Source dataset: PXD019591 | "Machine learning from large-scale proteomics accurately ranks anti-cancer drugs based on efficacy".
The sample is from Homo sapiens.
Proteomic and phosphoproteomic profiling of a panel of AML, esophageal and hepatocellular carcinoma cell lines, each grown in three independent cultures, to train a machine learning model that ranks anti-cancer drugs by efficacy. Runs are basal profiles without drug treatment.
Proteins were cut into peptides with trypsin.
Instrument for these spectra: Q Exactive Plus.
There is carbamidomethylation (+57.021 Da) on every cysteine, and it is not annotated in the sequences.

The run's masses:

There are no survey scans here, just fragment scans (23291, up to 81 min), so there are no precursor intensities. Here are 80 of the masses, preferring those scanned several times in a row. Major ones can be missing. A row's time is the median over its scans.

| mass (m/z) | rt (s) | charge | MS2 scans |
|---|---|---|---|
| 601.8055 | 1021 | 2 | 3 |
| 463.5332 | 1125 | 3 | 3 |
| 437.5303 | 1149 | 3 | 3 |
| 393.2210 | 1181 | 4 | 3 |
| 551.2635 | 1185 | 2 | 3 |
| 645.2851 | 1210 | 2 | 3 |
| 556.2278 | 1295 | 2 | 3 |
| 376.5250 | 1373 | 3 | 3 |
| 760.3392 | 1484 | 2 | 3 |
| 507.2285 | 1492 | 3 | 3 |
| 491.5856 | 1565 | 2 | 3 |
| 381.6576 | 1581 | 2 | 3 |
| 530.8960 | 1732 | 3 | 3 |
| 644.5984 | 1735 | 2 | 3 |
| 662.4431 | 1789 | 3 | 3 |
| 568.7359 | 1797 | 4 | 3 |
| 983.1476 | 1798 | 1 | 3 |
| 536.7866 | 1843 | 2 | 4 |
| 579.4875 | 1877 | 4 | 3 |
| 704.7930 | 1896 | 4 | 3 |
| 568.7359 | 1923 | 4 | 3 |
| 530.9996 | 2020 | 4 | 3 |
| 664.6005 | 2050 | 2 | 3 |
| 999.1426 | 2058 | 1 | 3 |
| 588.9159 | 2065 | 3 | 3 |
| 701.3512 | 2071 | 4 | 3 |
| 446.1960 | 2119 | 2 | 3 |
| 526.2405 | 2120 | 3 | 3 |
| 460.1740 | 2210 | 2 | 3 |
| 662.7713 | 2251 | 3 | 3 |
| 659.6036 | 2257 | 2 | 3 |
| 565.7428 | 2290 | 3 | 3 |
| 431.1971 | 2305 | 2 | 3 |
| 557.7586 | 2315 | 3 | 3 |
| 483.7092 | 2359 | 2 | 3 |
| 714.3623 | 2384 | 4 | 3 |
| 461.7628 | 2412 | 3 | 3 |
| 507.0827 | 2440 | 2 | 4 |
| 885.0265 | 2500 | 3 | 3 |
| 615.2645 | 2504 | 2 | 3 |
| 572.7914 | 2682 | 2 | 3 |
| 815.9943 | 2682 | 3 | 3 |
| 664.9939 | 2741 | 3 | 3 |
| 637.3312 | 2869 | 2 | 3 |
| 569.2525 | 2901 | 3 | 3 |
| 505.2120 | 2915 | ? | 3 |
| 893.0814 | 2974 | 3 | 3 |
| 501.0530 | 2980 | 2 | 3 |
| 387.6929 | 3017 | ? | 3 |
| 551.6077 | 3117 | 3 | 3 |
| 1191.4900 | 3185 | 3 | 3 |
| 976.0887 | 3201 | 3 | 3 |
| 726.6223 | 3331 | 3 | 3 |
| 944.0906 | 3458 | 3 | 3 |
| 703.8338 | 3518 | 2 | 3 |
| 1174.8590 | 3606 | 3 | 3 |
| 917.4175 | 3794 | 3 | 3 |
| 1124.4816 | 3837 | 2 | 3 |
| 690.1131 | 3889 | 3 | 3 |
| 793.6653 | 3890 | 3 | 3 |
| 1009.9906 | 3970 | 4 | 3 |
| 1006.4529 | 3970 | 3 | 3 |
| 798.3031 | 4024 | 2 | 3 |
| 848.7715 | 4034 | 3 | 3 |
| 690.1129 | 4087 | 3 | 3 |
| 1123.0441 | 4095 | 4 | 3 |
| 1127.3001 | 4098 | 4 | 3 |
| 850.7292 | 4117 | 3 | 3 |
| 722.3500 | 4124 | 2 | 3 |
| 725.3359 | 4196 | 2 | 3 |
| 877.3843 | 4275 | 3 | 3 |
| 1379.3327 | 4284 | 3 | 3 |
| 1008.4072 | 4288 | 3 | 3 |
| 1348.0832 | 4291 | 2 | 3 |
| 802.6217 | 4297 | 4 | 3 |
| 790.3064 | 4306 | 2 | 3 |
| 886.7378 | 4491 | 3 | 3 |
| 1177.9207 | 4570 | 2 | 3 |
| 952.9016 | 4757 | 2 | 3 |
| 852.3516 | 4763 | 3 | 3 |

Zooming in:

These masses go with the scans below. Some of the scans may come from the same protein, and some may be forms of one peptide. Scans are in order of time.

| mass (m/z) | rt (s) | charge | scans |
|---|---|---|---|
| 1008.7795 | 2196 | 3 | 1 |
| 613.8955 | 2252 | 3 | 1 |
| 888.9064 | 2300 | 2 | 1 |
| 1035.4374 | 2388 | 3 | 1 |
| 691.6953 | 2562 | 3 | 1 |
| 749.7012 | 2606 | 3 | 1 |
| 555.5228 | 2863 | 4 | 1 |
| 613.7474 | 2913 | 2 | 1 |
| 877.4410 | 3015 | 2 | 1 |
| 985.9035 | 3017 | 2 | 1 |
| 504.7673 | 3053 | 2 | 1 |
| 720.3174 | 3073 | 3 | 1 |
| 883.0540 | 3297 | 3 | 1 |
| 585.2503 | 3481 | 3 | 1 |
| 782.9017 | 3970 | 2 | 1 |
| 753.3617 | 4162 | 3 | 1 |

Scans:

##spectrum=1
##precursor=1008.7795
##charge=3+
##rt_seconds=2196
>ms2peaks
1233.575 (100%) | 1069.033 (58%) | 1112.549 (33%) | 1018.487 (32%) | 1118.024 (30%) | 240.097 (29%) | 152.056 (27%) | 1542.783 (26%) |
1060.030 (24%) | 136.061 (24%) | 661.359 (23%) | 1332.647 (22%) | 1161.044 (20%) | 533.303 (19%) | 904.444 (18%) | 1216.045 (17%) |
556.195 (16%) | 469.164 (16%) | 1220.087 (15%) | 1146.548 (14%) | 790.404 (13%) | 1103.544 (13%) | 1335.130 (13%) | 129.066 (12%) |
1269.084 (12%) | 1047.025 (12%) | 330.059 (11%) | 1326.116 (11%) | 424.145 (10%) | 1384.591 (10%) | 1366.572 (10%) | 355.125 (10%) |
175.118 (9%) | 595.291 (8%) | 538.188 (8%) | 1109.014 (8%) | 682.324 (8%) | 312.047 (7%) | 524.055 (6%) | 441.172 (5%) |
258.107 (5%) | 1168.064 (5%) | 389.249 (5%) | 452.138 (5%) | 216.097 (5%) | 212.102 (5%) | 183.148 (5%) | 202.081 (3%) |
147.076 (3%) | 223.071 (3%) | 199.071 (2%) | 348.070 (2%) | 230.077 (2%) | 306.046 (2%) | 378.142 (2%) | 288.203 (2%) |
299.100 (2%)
Ions assigned:
175.118  y1
288.203  y2
389.249  y3
533.303  y5
661.359  y6
790.404  y7
904.444  y8
1018.487  y9
1146.548  y10
1233.575  y11
1332.647  y12
1542.783  y14
1118.024  y20^2+
258.107  b2
1069.033  y20-H3PO4^2+
1109.014  y20-H2O^2+
1112.549  y21-H3PO4^2+
1335.130  y25-H3PO4^2+
240.097  b2-H2O
355.125  b3-H2O
469.164  b4-H2O
556.195  b5-H2O
202.081  int(NS)
212.102  int(PN)
216.097  int(SQ)
230.077  int(DN)
378.142  int(S[+79.9663]PL)
Top candidate: EQDNSESPNGRTS[+79.9663]PLVSQNNEQGSTLR
Assignment confidence: 90%
Other candidates: EQDNSESPNGRT[+79.9663]SPLVSQNNEQGSTLR (confidence 5%)

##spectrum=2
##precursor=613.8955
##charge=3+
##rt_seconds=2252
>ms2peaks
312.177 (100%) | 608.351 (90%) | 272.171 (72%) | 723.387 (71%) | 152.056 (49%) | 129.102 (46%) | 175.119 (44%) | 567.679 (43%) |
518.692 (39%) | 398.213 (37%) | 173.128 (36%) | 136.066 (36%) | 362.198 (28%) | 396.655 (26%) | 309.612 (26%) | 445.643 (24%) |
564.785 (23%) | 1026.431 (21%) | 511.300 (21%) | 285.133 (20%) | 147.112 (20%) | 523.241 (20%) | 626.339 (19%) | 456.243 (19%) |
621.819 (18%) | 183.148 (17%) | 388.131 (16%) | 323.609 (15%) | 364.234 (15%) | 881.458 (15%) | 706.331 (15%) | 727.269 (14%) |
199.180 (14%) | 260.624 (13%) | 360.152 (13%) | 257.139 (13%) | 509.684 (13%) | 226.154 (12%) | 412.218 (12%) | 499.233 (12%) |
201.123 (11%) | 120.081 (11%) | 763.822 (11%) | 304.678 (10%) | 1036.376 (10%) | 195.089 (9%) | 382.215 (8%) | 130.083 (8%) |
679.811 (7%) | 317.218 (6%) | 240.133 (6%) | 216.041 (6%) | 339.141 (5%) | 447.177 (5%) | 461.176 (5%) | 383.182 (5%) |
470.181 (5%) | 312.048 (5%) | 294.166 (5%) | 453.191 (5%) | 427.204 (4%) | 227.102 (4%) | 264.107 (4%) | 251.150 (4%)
Ions assigned:
175.119  y1
272.171  y2
706.331  y6
195.089  b2
323.609  b5^2+
388.131  b6^2+
445.643  b7^2+
567.679  b9^2+
398.213  y4-H3PO4
511.300  y5-H3PO4
608.351  y6-H3PO4
304.678  y6-H3PO4^2+
264.107  b3-H3PO4
339.141  b6-H3PO4^2+
396.655  b7-H3PO4^2+
461.176  b8-H3PO4^2+
1036.376  b9-H3PO4
518.692  b9-H3PO4^2+
257.139  int(FH-CO)
285.133  int(FH)
120.081  Imm-F
Top candidate: HGS[+79.9663]FHEDEDPIGS[+79.9663]PR
Assignment confidence: 99%

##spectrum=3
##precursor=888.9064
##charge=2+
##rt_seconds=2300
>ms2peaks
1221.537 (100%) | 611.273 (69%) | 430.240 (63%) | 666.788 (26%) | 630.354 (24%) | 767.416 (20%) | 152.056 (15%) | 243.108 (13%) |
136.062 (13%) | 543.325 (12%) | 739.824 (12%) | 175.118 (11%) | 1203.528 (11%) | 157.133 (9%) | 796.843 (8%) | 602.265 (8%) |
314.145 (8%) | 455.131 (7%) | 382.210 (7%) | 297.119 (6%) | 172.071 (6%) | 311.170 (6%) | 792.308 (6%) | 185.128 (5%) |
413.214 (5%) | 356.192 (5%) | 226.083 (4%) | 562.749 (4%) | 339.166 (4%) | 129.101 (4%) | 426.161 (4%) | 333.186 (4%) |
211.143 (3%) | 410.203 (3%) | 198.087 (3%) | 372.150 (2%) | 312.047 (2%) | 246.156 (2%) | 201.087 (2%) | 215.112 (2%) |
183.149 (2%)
Ions assigned:
175.118  y1
246.156  y2
333.186  y3
430.240  y4
543.325  y5
630.354  y6
767.416  y7
562.749  y9^2+
1221.537  y10
611.273  y10^2+
739.824  y13^2+
796.843  y14^2+
185.128  b2
356.192  b4
413.214  y4-NH3
1203.528  y10-H2O
602.265  y10-H2O^2+
666.788  y11-H2O^2+
339.166  b4-NH3
410.203  b5-NH3
157.133  a2
172.071  int(NG)
183.149  int(LP-CO)
201.087  int(AE)
211.143  int(LP)
243.108  int(NGA)
372.150  int(NGAE)
455.131  int(PNY[+79.9663])
792.308  int(PNY[+79.9663]HSL)
Top candidate: ALNGAEPNY[+79.9663]HSLPSAR
Assignment confidence: 99%

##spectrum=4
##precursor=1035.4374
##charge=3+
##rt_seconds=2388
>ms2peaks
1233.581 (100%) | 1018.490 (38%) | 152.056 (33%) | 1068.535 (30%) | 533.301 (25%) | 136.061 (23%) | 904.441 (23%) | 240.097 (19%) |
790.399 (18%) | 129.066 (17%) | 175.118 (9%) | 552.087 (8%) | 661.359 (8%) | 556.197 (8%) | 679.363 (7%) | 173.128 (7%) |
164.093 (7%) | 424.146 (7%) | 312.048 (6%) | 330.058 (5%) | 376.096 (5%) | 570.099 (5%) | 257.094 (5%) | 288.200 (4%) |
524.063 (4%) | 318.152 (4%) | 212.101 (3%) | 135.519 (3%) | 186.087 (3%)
Against scan 1, the neutral mass is about 79.97 Da heavier. The peaks in common include scan 1's y1, y2, y5, y6, y7, y8, y9 and y11.
Ions assigned:
175.118  y1
288.200  y2
533.301  y5
661.359  y6
790.399  y7
904.441  y8
1018.490  y9
1233.581  y11
240.097  b2-H2O
556.197  b5-H2O
186.087  int(QG)
212.101  int(PN)
Top candidate: EQDNSES[+79.9663]PNGRTS[+79.9663]PLVSQNNEQGSTLR
Assignment confidence: 55%
Other candidates: EQDNS[+79.9663]ESPNGRTS[+79.9663]PLVSQNNEQGSTLR (confidence 10%); EQDNS[+79.9663]ES[+79.9663]PNGRTSPLVSQNNEQGSTLR (confidence 5%); EQDNSESPNGRT[+79.9663]S[+79.9663]PLVSQNNEQGSTLR (confidence 5%); something unlisted (confidence 25%)

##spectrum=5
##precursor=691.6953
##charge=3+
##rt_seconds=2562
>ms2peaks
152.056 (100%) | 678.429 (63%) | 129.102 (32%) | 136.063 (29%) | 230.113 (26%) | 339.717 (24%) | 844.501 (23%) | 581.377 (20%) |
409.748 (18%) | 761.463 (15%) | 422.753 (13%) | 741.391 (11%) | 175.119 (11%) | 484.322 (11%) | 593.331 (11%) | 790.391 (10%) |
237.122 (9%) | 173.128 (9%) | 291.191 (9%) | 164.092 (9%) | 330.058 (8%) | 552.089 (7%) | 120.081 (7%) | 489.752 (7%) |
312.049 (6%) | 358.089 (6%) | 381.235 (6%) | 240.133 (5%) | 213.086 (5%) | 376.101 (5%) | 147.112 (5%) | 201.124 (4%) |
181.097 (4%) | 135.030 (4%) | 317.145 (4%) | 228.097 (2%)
Ions assigned:
175.119  y1
484.322  y4
581.377  y5
291.191  y5^2+
678.429  y6
339.717  y6^2+
761.463  y7-H3PO4
381.235  y7-H3PO4^2+
Top candidate: AQKPTGSVGSTVTT[+79.9663]PPPLVR
Assignment confidence: 80%
Other candidates: something unlisted (confidence 20%)

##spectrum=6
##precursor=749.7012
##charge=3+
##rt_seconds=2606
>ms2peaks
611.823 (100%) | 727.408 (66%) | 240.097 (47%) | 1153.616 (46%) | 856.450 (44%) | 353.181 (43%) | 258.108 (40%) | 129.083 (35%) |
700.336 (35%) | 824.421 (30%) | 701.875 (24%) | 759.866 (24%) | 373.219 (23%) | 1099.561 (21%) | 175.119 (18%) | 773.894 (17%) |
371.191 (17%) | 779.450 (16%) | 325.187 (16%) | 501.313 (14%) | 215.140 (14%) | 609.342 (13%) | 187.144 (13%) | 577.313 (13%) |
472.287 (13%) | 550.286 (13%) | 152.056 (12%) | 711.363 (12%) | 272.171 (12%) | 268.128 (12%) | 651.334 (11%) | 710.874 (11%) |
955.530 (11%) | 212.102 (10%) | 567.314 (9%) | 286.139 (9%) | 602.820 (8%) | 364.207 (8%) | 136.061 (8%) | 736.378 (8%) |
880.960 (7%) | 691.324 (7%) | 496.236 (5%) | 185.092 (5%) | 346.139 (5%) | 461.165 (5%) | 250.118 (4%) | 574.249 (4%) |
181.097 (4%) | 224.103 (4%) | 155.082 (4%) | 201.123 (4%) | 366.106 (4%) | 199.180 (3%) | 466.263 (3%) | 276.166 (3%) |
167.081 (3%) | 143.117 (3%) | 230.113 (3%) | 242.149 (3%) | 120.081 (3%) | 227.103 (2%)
Ions assigned:
175.119  y1
276.166  y2
373.219  y3
501.313  y4
727.408  y6
364.207  y6^2+
856.450  y7
1153.616  y10
577.313  y10^2+
759.866  y13^2+
258.108  b2
371.191  b3
611.823  y11-H3PO4^2+
710.874  y13-H3PO4^2+
240.097  b2-H2O
353.181  b3-H2O
466.263  b4-H2O
567.314  b5-H2O
711.363  b7-H2O
230.113  a2
167.081  int(SP-H2O)
185.092  int(SP)
187.144  int(LT-CO)
201.123  int(TV)
215.140  int(LT)
227.103  int(EP)
242.149  int(QL)
268.128  int(SPT-H2O)
286.139  int(SPT)
366.106  int(PTS[+79.9663])
Top candidate: EQLLTGSPTS[+79.9663]PTVEPEKPTR
Assignment confidence: 98%

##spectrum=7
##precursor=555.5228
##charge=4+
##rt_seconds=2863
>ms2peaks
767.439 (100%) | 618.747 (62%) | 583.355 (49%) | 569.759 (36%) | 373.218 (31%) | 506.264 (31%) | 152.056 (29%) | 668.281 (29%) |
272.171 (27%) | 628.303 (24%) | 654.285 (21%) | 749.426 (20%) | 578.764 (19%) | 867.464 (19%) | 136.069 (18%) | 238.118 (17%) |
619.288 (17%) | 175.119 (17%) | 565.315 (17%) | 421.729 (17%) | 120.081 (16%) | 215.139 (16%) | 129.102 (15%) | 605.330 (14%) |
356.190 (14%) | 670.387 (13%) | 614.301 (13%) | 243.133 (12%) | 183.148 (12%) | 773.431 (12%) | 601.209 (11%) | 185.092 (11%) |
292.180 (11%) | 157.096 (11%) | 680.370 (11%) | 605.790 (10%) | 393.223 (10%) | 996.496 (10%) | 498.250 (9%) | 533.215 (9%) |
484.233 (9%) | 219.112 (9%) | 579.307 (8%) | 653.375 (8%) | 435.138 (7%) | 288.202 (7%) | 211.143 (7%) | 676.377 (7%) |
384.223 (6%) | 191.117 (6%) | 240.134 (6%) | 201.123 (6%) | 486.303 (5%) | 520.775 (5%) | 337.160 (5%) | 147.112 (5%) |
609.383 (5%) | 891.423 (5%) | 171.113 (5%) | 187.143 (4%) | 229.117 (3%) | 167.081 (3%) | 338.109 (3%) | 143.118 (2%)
Ions assigned:
175.119  y1
373.218  y3
486.303  y4
583.355  y5
292.180  y5^2+
670.387  y6
767.439  y7
384.223  y7^2+
484.233  y17^4+
356.190  y3-NH3
749.426  y7-H2O
435.138  b3-H2O
533.215  b8-H2O^2+
578.764  b10-H3PO4^2+
618.747  b10-H2O^2+
628.303  b11-H3PO4^2+
668.281  b11-H2O^2+
157.096  int(PS-CO)
167.081  int(PS-H2O)
183.148  int(PL-CO)
185.092  int(PS)
211.143  int(PL)
Top candidate: ERS[+79.9663]PS[+79.9663]PLRGNVVPSPLPTR
Assignment confidence: 90%

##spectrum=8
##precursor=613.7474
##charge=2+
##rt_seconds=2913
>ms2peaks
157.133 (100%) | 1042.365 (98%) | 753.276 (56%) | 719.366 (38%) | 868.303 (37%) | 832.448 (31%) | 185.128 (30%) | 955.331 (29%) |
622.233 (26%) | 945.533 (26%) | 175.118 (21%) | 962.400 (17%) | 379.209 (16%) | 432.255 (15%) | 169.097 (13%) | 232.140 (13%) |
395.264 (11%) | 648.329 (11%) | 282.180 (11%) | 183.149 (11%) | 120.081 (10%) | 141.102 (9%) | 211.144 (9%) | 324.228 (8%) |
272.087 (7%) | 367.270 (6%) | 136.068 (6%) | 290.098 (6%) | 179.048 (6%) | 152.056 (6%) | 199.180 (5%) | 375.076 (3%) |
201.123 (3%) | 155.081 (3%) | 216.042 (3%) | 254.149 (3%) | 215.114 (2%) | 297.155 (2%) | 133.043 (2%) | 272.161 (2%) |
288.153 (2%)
Ions assigned:
175.118  y1
232.140  y2
379.209  y3
622.233  y4
753.276  y5
868.303  y6
955.331  y7
1042.365  y8
185.128  b2
272.161  b3
215.114  y2-NH3
254.149  b3-H2O
157.133  a2
201.123  int(IS)
272.087  int(SSD-H2O)
288.153  int(ISS)
290.098  int(SSD)
375.076  int(MY[+79.9663])
120.081  Imm-F
216.042  Imm-Y(ph)
Top candidate: AISSDMY[+79.9663]FGR
Assignment confidence: 99%

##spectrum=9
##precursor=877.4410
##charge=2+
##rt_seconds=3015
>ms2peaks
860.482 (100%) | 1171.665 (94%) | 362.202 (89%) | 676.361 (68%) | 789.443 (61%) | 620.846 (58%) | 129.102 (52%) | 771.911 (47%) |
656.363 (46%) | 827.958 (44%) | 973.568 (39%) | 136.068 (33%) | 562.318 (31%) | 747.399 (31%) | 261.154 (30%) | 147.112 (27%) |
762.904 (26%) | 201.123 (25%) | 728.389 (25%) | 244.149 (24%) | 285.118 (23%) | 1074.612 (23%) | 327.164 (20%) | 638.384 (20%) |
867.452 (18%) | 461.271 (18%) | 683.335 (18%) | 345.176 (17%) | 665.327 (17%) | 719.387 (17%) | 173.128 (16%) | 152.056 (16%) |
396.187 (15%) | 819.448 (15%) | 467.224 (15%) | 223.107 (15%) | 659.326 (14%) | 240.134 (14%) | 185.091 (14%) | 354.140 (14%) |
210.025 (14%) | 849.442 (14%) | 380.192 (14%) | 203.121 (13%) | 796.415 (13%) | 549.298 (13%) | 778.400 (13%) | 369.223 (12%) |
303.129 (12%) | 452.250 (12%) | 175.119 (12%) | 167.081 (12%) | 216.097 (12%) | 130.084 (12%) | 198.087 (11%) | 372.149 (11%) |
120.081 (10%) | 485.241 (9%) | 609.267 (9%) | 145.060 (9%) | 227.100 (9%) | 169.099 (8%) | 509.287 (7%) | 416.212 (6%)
Ions assigned:
147.112  y1
261.154  y2
362.202  y3
461.271  y4
562.318  y5
676.361  y6
789.443  y7
860.482  y8
973.568  y9
1074.612  y10
1171.665  y11
201.123  b2
345.176  b4
416.212  b5
129.102  y1-H2O
130.084  y1-NH3
620.846  y12-H3PO4^2+
656.363  y13-H3PO4^2+
728.389  y15-H3PO4^2+
771.911  y16-H3PO4^2+
240.134  b3-H2O
327.164  b4-H2O
683.335  b8-H3PO4
796.415  b9-H3PO4
867.452  b10-H3PO4
173.128  a2
145.060  int(SG)
198.087  int(NT-H2O)
216.097  int(NT)
303.129  int(SGSA)
Top candidate: ISGSAS[+79.9663]PTLAINTVTNK
Assignment confidence: 99%

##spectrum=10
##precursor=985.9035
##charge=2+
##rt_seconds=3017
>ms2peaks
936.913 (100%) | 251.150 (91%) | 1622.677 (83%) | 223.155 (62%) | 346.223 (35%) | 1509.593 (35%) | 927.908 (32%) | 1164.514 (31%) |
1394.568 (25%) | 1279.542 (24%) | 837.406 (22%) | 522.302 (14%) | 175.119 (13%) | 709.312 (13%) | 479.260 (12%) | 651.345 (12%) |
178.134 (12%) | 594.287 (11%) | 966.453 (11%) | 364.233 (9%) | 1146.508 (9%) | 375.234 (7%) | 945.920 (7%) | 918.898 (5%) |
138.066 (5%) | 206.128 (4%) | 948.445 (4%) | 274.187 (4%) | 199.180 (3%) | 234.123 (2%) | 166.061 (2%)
Ions assigned:
175.119  y1
274.187  y2
375.234  y3
522.302  y4
651.345  y5
837.406  y7
966.453  y8
251.150  b2
364.233  b3
479.260  b4
594.287  b5
709.312  b6
948.445  y8-H2O
1164.514  y10-H3PO4
1279.542  y11-H3PO4
1394.568  y12-H3PO4
1509.593  y13-H3PO4
1622.677  y14-H3PO4
346.223  b3-H2O
223.155  a2
936.913  parent-H3PO4^2+
Top candidate: HLLDDDES[+79.9663]EGEEFTVR
Assignment confidence: 99%

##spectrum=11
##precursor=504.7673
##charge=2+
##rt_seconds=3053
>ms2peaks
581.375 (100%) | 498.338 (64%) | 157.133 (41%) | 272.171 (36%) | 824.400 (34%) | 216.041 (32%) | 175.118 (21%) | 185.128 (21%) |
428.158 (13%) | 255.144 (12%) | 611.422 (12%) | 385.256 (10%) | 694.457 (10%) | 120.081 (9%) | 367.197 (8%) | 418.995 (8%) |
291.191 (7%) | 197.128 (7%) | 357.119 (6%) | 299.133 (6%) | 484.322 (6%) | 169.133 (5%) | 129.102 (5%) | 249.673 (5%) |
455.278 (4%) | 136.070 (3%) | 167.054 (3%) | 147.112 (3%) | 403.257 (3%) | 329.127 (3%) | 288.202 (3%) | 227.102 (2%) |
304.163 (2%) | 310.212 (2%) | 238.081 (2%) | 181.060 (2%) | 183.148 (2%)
Ions assigned:
175.118  y1
272.171  y2
385.256  y3
484.322  y4
581.375  y5
291.191  y5^2+
824.400  y6
185.128  b2
428.158  b3
255.144  y2-NH3
157.133  a2
169.133  int(PV-CO)
197.128  int(PV)
310.212  int(PVI)
329.127  int(LY[+79.9663]-CO)
357.119  int(LY[+79.9663])
216.041  Imm-Y(ph)
Top candidate: ALY[+79.9663]PVIPR
Assignment confidence: 99%

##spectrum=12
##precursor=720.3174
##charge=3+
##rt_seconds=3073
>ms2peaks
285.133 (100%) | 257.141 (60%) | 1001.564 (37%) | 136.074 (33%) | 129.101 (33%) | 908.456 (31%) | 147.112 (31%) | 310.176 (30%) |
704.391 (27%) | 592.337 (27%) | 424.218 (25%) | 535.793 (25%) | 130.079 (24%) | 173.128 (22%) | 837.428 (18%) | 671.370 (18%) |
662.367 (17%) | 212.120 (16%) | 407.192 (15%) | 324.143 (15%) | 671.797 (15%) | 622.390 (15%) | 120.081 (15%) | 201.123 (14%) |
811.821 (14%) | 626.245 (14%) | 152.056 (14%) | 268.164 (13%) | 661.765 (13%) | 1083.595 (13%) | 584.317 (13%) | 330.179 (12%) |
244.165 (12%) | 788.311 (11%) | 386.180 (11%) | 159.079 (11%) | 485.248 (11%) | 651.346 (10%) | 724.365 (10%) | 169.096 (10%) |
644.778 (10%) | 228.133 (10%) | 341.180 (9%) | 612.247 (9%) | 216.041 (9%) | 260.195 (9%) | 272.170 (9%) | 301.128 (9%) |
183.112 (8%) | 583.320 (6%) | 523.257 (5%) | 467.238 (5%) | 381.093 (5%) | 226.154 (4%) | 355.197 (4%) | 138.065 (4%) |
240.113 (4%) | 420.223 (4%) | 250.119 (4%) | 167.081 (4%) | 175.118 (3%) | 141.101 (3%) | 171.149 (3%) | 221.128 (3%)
Ions assigned:
147.112  y1
310.176  y2
424.218  y3
651.346  y5
837.428  y6
908.456  y7
523.257  y8^2+
644.778  y9^2+
788.311  y12^2+
285.133  b2
386.180  b3
485.248  b4
584.317  b5
626.245  b10^2+
661.765  b11^2+
811.821  b13^2+
129.101  y1-H2O
407.192  y3-NH3
467.238  b4-H2O
257.141  a2
173.128  int(TV-CO)
183.112  int(TV-H2O)
201.123  int(TV)
228.133  int(NI)
301.128  int(WN)
381.093  int(Y[+79.9663]H)
120.081  Imm-F
136.074  Imm-Y
216.041  Imm-Y(ph)
Top candidate: HFTVVGDDY[+79.9663]HAWNINYK
Assignment confidence: 99%

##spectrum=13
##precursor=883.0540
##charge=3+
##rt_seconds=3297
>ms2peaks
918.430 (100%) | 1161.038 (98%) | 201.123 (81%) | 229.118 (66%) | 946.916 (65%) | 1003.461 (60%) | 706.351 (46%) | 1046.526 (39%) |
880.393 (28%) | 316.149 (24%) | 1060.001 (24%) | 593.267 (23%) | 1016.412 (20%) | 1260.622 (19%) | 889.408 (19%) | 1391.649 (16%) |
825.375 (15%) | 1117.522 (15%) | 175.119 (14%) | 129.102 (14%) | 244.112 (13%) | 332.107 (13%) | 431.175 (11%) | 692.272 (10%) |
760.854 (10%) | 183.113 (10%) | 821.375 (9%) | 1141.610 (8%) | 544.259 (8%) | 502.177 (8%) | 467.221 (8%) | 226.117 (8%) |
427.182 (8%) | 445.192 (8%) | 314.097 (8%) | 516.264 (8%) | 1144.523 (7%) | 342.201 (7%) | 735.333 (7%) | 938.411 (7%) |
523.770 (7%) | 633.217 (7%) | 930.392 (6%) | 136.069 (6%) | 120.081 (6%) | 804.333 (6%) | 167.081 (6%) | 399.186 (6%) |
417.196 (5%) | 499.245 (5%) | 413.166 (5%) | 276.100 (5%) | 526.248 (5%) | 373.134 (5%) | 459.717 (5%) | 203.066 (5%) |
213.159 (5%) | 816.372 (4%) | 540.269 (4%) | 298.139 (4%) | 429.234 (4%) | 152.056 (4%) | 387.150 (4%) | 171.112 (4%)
Ions assigned:
175.119  y1
467.221  y3
804.333  y6
1016.412  y8
1144.523  y9
938.411  y15^2+
229.118  b2
316.149  b3
431.175  b4
544.259  b5
816.372  b14^2+
593.267  y5-H3PO4
706.351  y6-H3PO4
821.375  y7-H3PO4
918.430  y8-H3PO4
459.717  y8-H3PO4^2+
1046.526  y9-H3PO4
523.770  y9-H3PO4^2+
1260.622  y11-H3PO4
1391.649  y12-H3PO4
760.854  y13-H3PO4^2+
825.375  y14-H3PO4^2+
889.408  y15-H3PO4^2+
946.916  y16-H3PO4^2+
1003.461  y17-H3PO4^2+
1060.001  y18-H3PO4^2+
1117.522  y19-H3PO4^2+
1161.038  y20-H3PO4^2+
298.139  b3-H2O
413.166  b4-H2O
526.248  b5-H2O
201.123  a2
516.264  a5
171.112  int(IG)
203.066  int(SD)
314.097  int(ESD-H2O)
332.107  int(ESD)
342.201  int(DLL)
373.134  int(DQE)
387.150  int(QEE)
429.234  int(SDLL)
445.192  int(ESDL)
502.177  int(DQEE)
Top candidate: VESDLLDQEEMVDKPDIGS[+79.9663]YER
Assignment confidence: 99%

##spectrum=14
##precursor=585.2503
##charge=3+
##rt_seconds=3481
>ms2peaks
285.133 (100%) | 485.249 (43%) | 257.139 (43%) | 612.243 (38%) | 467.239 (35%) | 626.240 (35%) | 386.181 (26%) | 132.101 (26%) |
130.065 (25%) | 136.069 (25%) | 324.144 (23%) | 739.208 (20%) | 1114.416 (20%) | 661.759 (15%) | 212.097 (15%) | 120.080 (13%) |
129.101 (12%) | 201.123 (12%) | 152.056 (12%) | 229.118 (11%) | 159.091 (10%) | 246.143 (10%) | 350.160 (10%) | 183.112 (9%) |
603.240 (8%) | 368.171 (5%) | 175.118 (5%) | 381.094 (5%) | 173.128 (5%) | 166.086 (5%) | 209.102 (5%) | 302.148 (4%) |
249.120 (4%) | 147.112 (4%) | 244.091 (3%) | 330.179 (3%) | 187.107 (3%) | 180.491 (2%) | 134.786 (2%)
Against scan 12, the neutral mass is about 405.20 Da lighter. The peaks in common include that scan's b2, b3, b4, b10^2+ and b11^2+. Shifted by that mass: scan 12's y5 to 246.143 (y2 here).
Ions assigned:
132.101  y1
246.143  y2
285.133  b2
386.181  b3
485.249  b4
1114.416  b9
626.240  b10^2+
661.759  b11^2+
229.118  y2-NH3
368.171  b3-H2O
467.239  b4-H2O
257.139  a2
173.128  int(TV-CO)
183.112  int(TV-H2O)
201.123  int(TV)
209.102  int(HA)
249.120  int(FT)
381.094  int(Y[+79.9663]H)
120.080  Imm-F
159.091  Imm-W
Top candidate: HFTVVGDDY[+79.9663]HAWNI
Assignment confidence: 99%

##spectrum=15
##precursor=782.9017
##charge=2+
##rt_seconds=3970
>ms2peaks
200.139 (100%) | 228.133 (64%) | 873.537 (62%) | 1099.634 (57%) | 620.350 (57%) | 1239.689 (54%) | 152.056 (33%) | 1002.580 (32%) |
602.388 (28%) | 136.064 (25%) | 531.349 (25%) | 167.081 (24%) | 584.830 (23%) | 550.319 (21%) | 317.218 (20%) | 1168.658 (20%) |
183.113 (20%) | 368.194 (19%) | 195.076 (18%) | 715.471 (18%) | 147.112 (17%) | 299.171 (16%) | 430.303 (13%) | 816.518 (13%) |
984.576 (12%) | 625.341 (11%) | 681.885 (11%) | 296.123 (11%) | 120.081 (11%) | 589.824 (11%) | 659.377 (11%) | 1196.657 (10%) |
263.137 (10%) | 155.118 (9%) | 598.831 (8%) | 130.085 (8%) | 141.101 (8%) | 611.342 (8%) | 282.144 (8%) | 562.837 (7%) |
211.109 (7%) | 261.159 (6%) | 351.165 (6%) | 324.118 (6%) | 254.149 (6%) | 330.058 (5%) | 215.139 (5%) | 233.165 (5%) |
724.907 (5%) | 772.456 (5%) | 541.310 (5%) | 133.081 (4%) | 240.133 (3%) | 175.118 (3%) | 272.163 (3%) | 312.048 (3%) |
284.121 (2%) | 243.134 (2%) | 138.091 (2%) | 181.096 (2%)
Ions assigned:
147.112  y1
317.218  y3
430.303  y4
531.349  y5
602.388  y6
715.471  y7
816.518  y8
873.537  y9
1002.580  y10
1099.634  y11
550.319  y11^2+
228.133  b2
299.171  b3
130.085  y1-NH3
984.576  y10-H2O
541.310  y11-H2O^2+
1168.658  y12-H3PO4
584.830  y12-H3PO4^2+
1239.689  y13-H3PO4
620.350  y13-H3PO4^2+
211.109  b2-NH3
282.144  b3-NH3
368.194  b4-H3PO4
200.139  a2
215.139  int(TL)
Top candidate: NLAS[+79.9663]PEGTLATLGLK
Assignment confidence: 99%

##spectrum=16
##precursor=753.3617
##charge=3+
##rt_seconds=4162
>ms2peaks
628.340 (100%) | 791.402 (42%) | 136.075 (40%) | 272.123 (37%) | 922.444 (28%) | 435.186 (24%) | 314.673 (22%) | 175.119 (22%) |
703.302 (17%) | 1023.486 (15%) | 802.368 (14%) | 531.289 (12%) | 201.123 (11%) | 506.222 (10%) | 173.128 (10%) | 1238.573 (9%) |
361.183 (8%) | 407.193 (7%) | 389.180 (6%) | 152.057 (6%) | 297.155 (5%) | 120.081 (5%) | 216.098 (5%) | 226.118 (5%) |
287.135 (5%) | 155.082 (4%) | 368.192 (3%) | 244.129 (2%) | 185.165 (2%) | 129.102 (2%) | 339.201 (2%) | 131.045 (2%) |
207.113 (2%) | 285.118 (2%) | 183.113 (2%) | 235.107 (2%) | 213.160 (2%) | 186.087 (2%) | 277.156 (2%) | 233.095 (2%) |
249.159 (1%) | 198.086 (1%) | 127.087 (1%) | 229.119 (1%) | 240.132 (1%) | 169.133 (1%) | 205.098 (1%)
Ions assigned:
175.119  y1
361.183  y3
531.289  y5
628.340  y6
314.673  y6^2+
791.402  y7
922.444  y8
1023.486  y9
1238.573  y12
272.123  b2
435.186  b3
506.222  b4
703.302  b6-H2O
802.368  b7-H2O
131.045  a1
244.129  a2
407.193  a3
127.087  int(PG-CO)
155.082  int(PG)
173.128  int(TV-CO)
183.113  int(TV-H2O)
185.165  int(VL-CO)
186.087  int(AN)
198.086  int(NT-H2O)
201.123  int(TV)
205.098  int(TM-CO)
207.113  int(YA-CO)
213.160  int(VL)
216.098  int(NT)
233.095  int(TM)
235.107  int(YA)
249.159  int(LY-CO)
277.156  int(LY)
287.135  int(ANT)
339.201  int(PGIA)
136.075  Imm-Y
Top candidate: [+43.0058]-DLYANTVLSGGTTMYPGIADR
Assignment confidence: 85%
Other candidates: something unlisted (confidence 15%)

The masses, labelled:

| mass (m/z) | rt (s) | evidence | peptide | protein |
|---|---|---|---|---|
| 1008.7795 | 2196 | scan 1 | EQDNSESPNGRTS[+79.9663]PLVSQNNEQGSTLR (site uncertain) | JMJD1C |
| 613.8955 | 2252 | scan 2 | HGS[+79.9663]FHEDEDPIGS[+79.9663]PR | SPEN |
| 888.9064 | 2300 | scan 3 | ALNGAEPNY[+79.9663]HSLPSAR | LAMTOR1 |
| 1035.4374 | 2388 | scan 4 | EQDNSES[+79.9663]PNGRTS[+79.9663]PLVSQNNEQGSTLR (uncertain) | JMJD1C, if the peptide is right |
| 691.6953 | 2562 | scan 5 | AQKPTGSVGSTVTT[+79.9663]PPPLVR (uncertain) | GATAD2A, if the peptide is right |
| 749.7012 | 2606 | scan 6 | EQLLTGSPTS[+79.9663]PTVEPEKPTR | UBE2O |
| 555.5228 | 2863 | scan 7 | ERS[+79.9663]PS[+79.9663]PLRGNVVPSPLPTR | CARHSP1 |
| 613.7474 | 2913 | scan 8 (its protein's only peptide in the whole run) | AISSDMY[+79.9663]FGR | ARFGAP3 (rests on one peptide) |
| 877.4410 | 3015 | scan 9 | ISGSAS[+79.9663]PTLAINTVTNK | FOXJ3 |
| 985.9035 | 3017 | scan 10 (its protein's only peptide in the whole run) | HLLDDDES[+79.9663]EGEEFTVR | RBPJ (rests on one peptide) |
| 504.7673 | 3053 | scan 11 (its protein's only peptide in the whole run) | ALY[+79.9663]PVIPR | PNPT1 (rests on one peptide) |
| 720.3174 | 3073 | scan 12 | HFTVVGDDY[+79.9663]HAWNINYK | HVCN1 |
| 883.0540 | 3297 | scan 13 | VESDLLDQEEMVDKPDIGS[+79.9663]YER | DMXL2 |
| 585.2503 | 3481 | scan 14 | HFTVVGDDY[+79.9663]HAWNI | HVCN1 |
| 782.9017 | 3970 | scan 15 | NLAS[+79.9663]PEGTLATLGLK | DMXL2 |
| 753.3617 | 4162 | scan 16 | [+43.0058]-DLYANTVLSGGTTMYPGIADR | ACTG1 (or a close relative) |

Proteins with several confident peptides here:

- Scans 12 and 14: 2 peptides of Voltage-gated hydrogen channel 1 (HVCN1, Q96D96). These scans cover residues 27-43 of its 273 residues.
- Scans 13 and 15: 2 peptides of DmX-like protein 2 (DMXL2, Q8TDJ6). These scans cover residues 1854-1868 and 2105-2126 of its 3036 residues.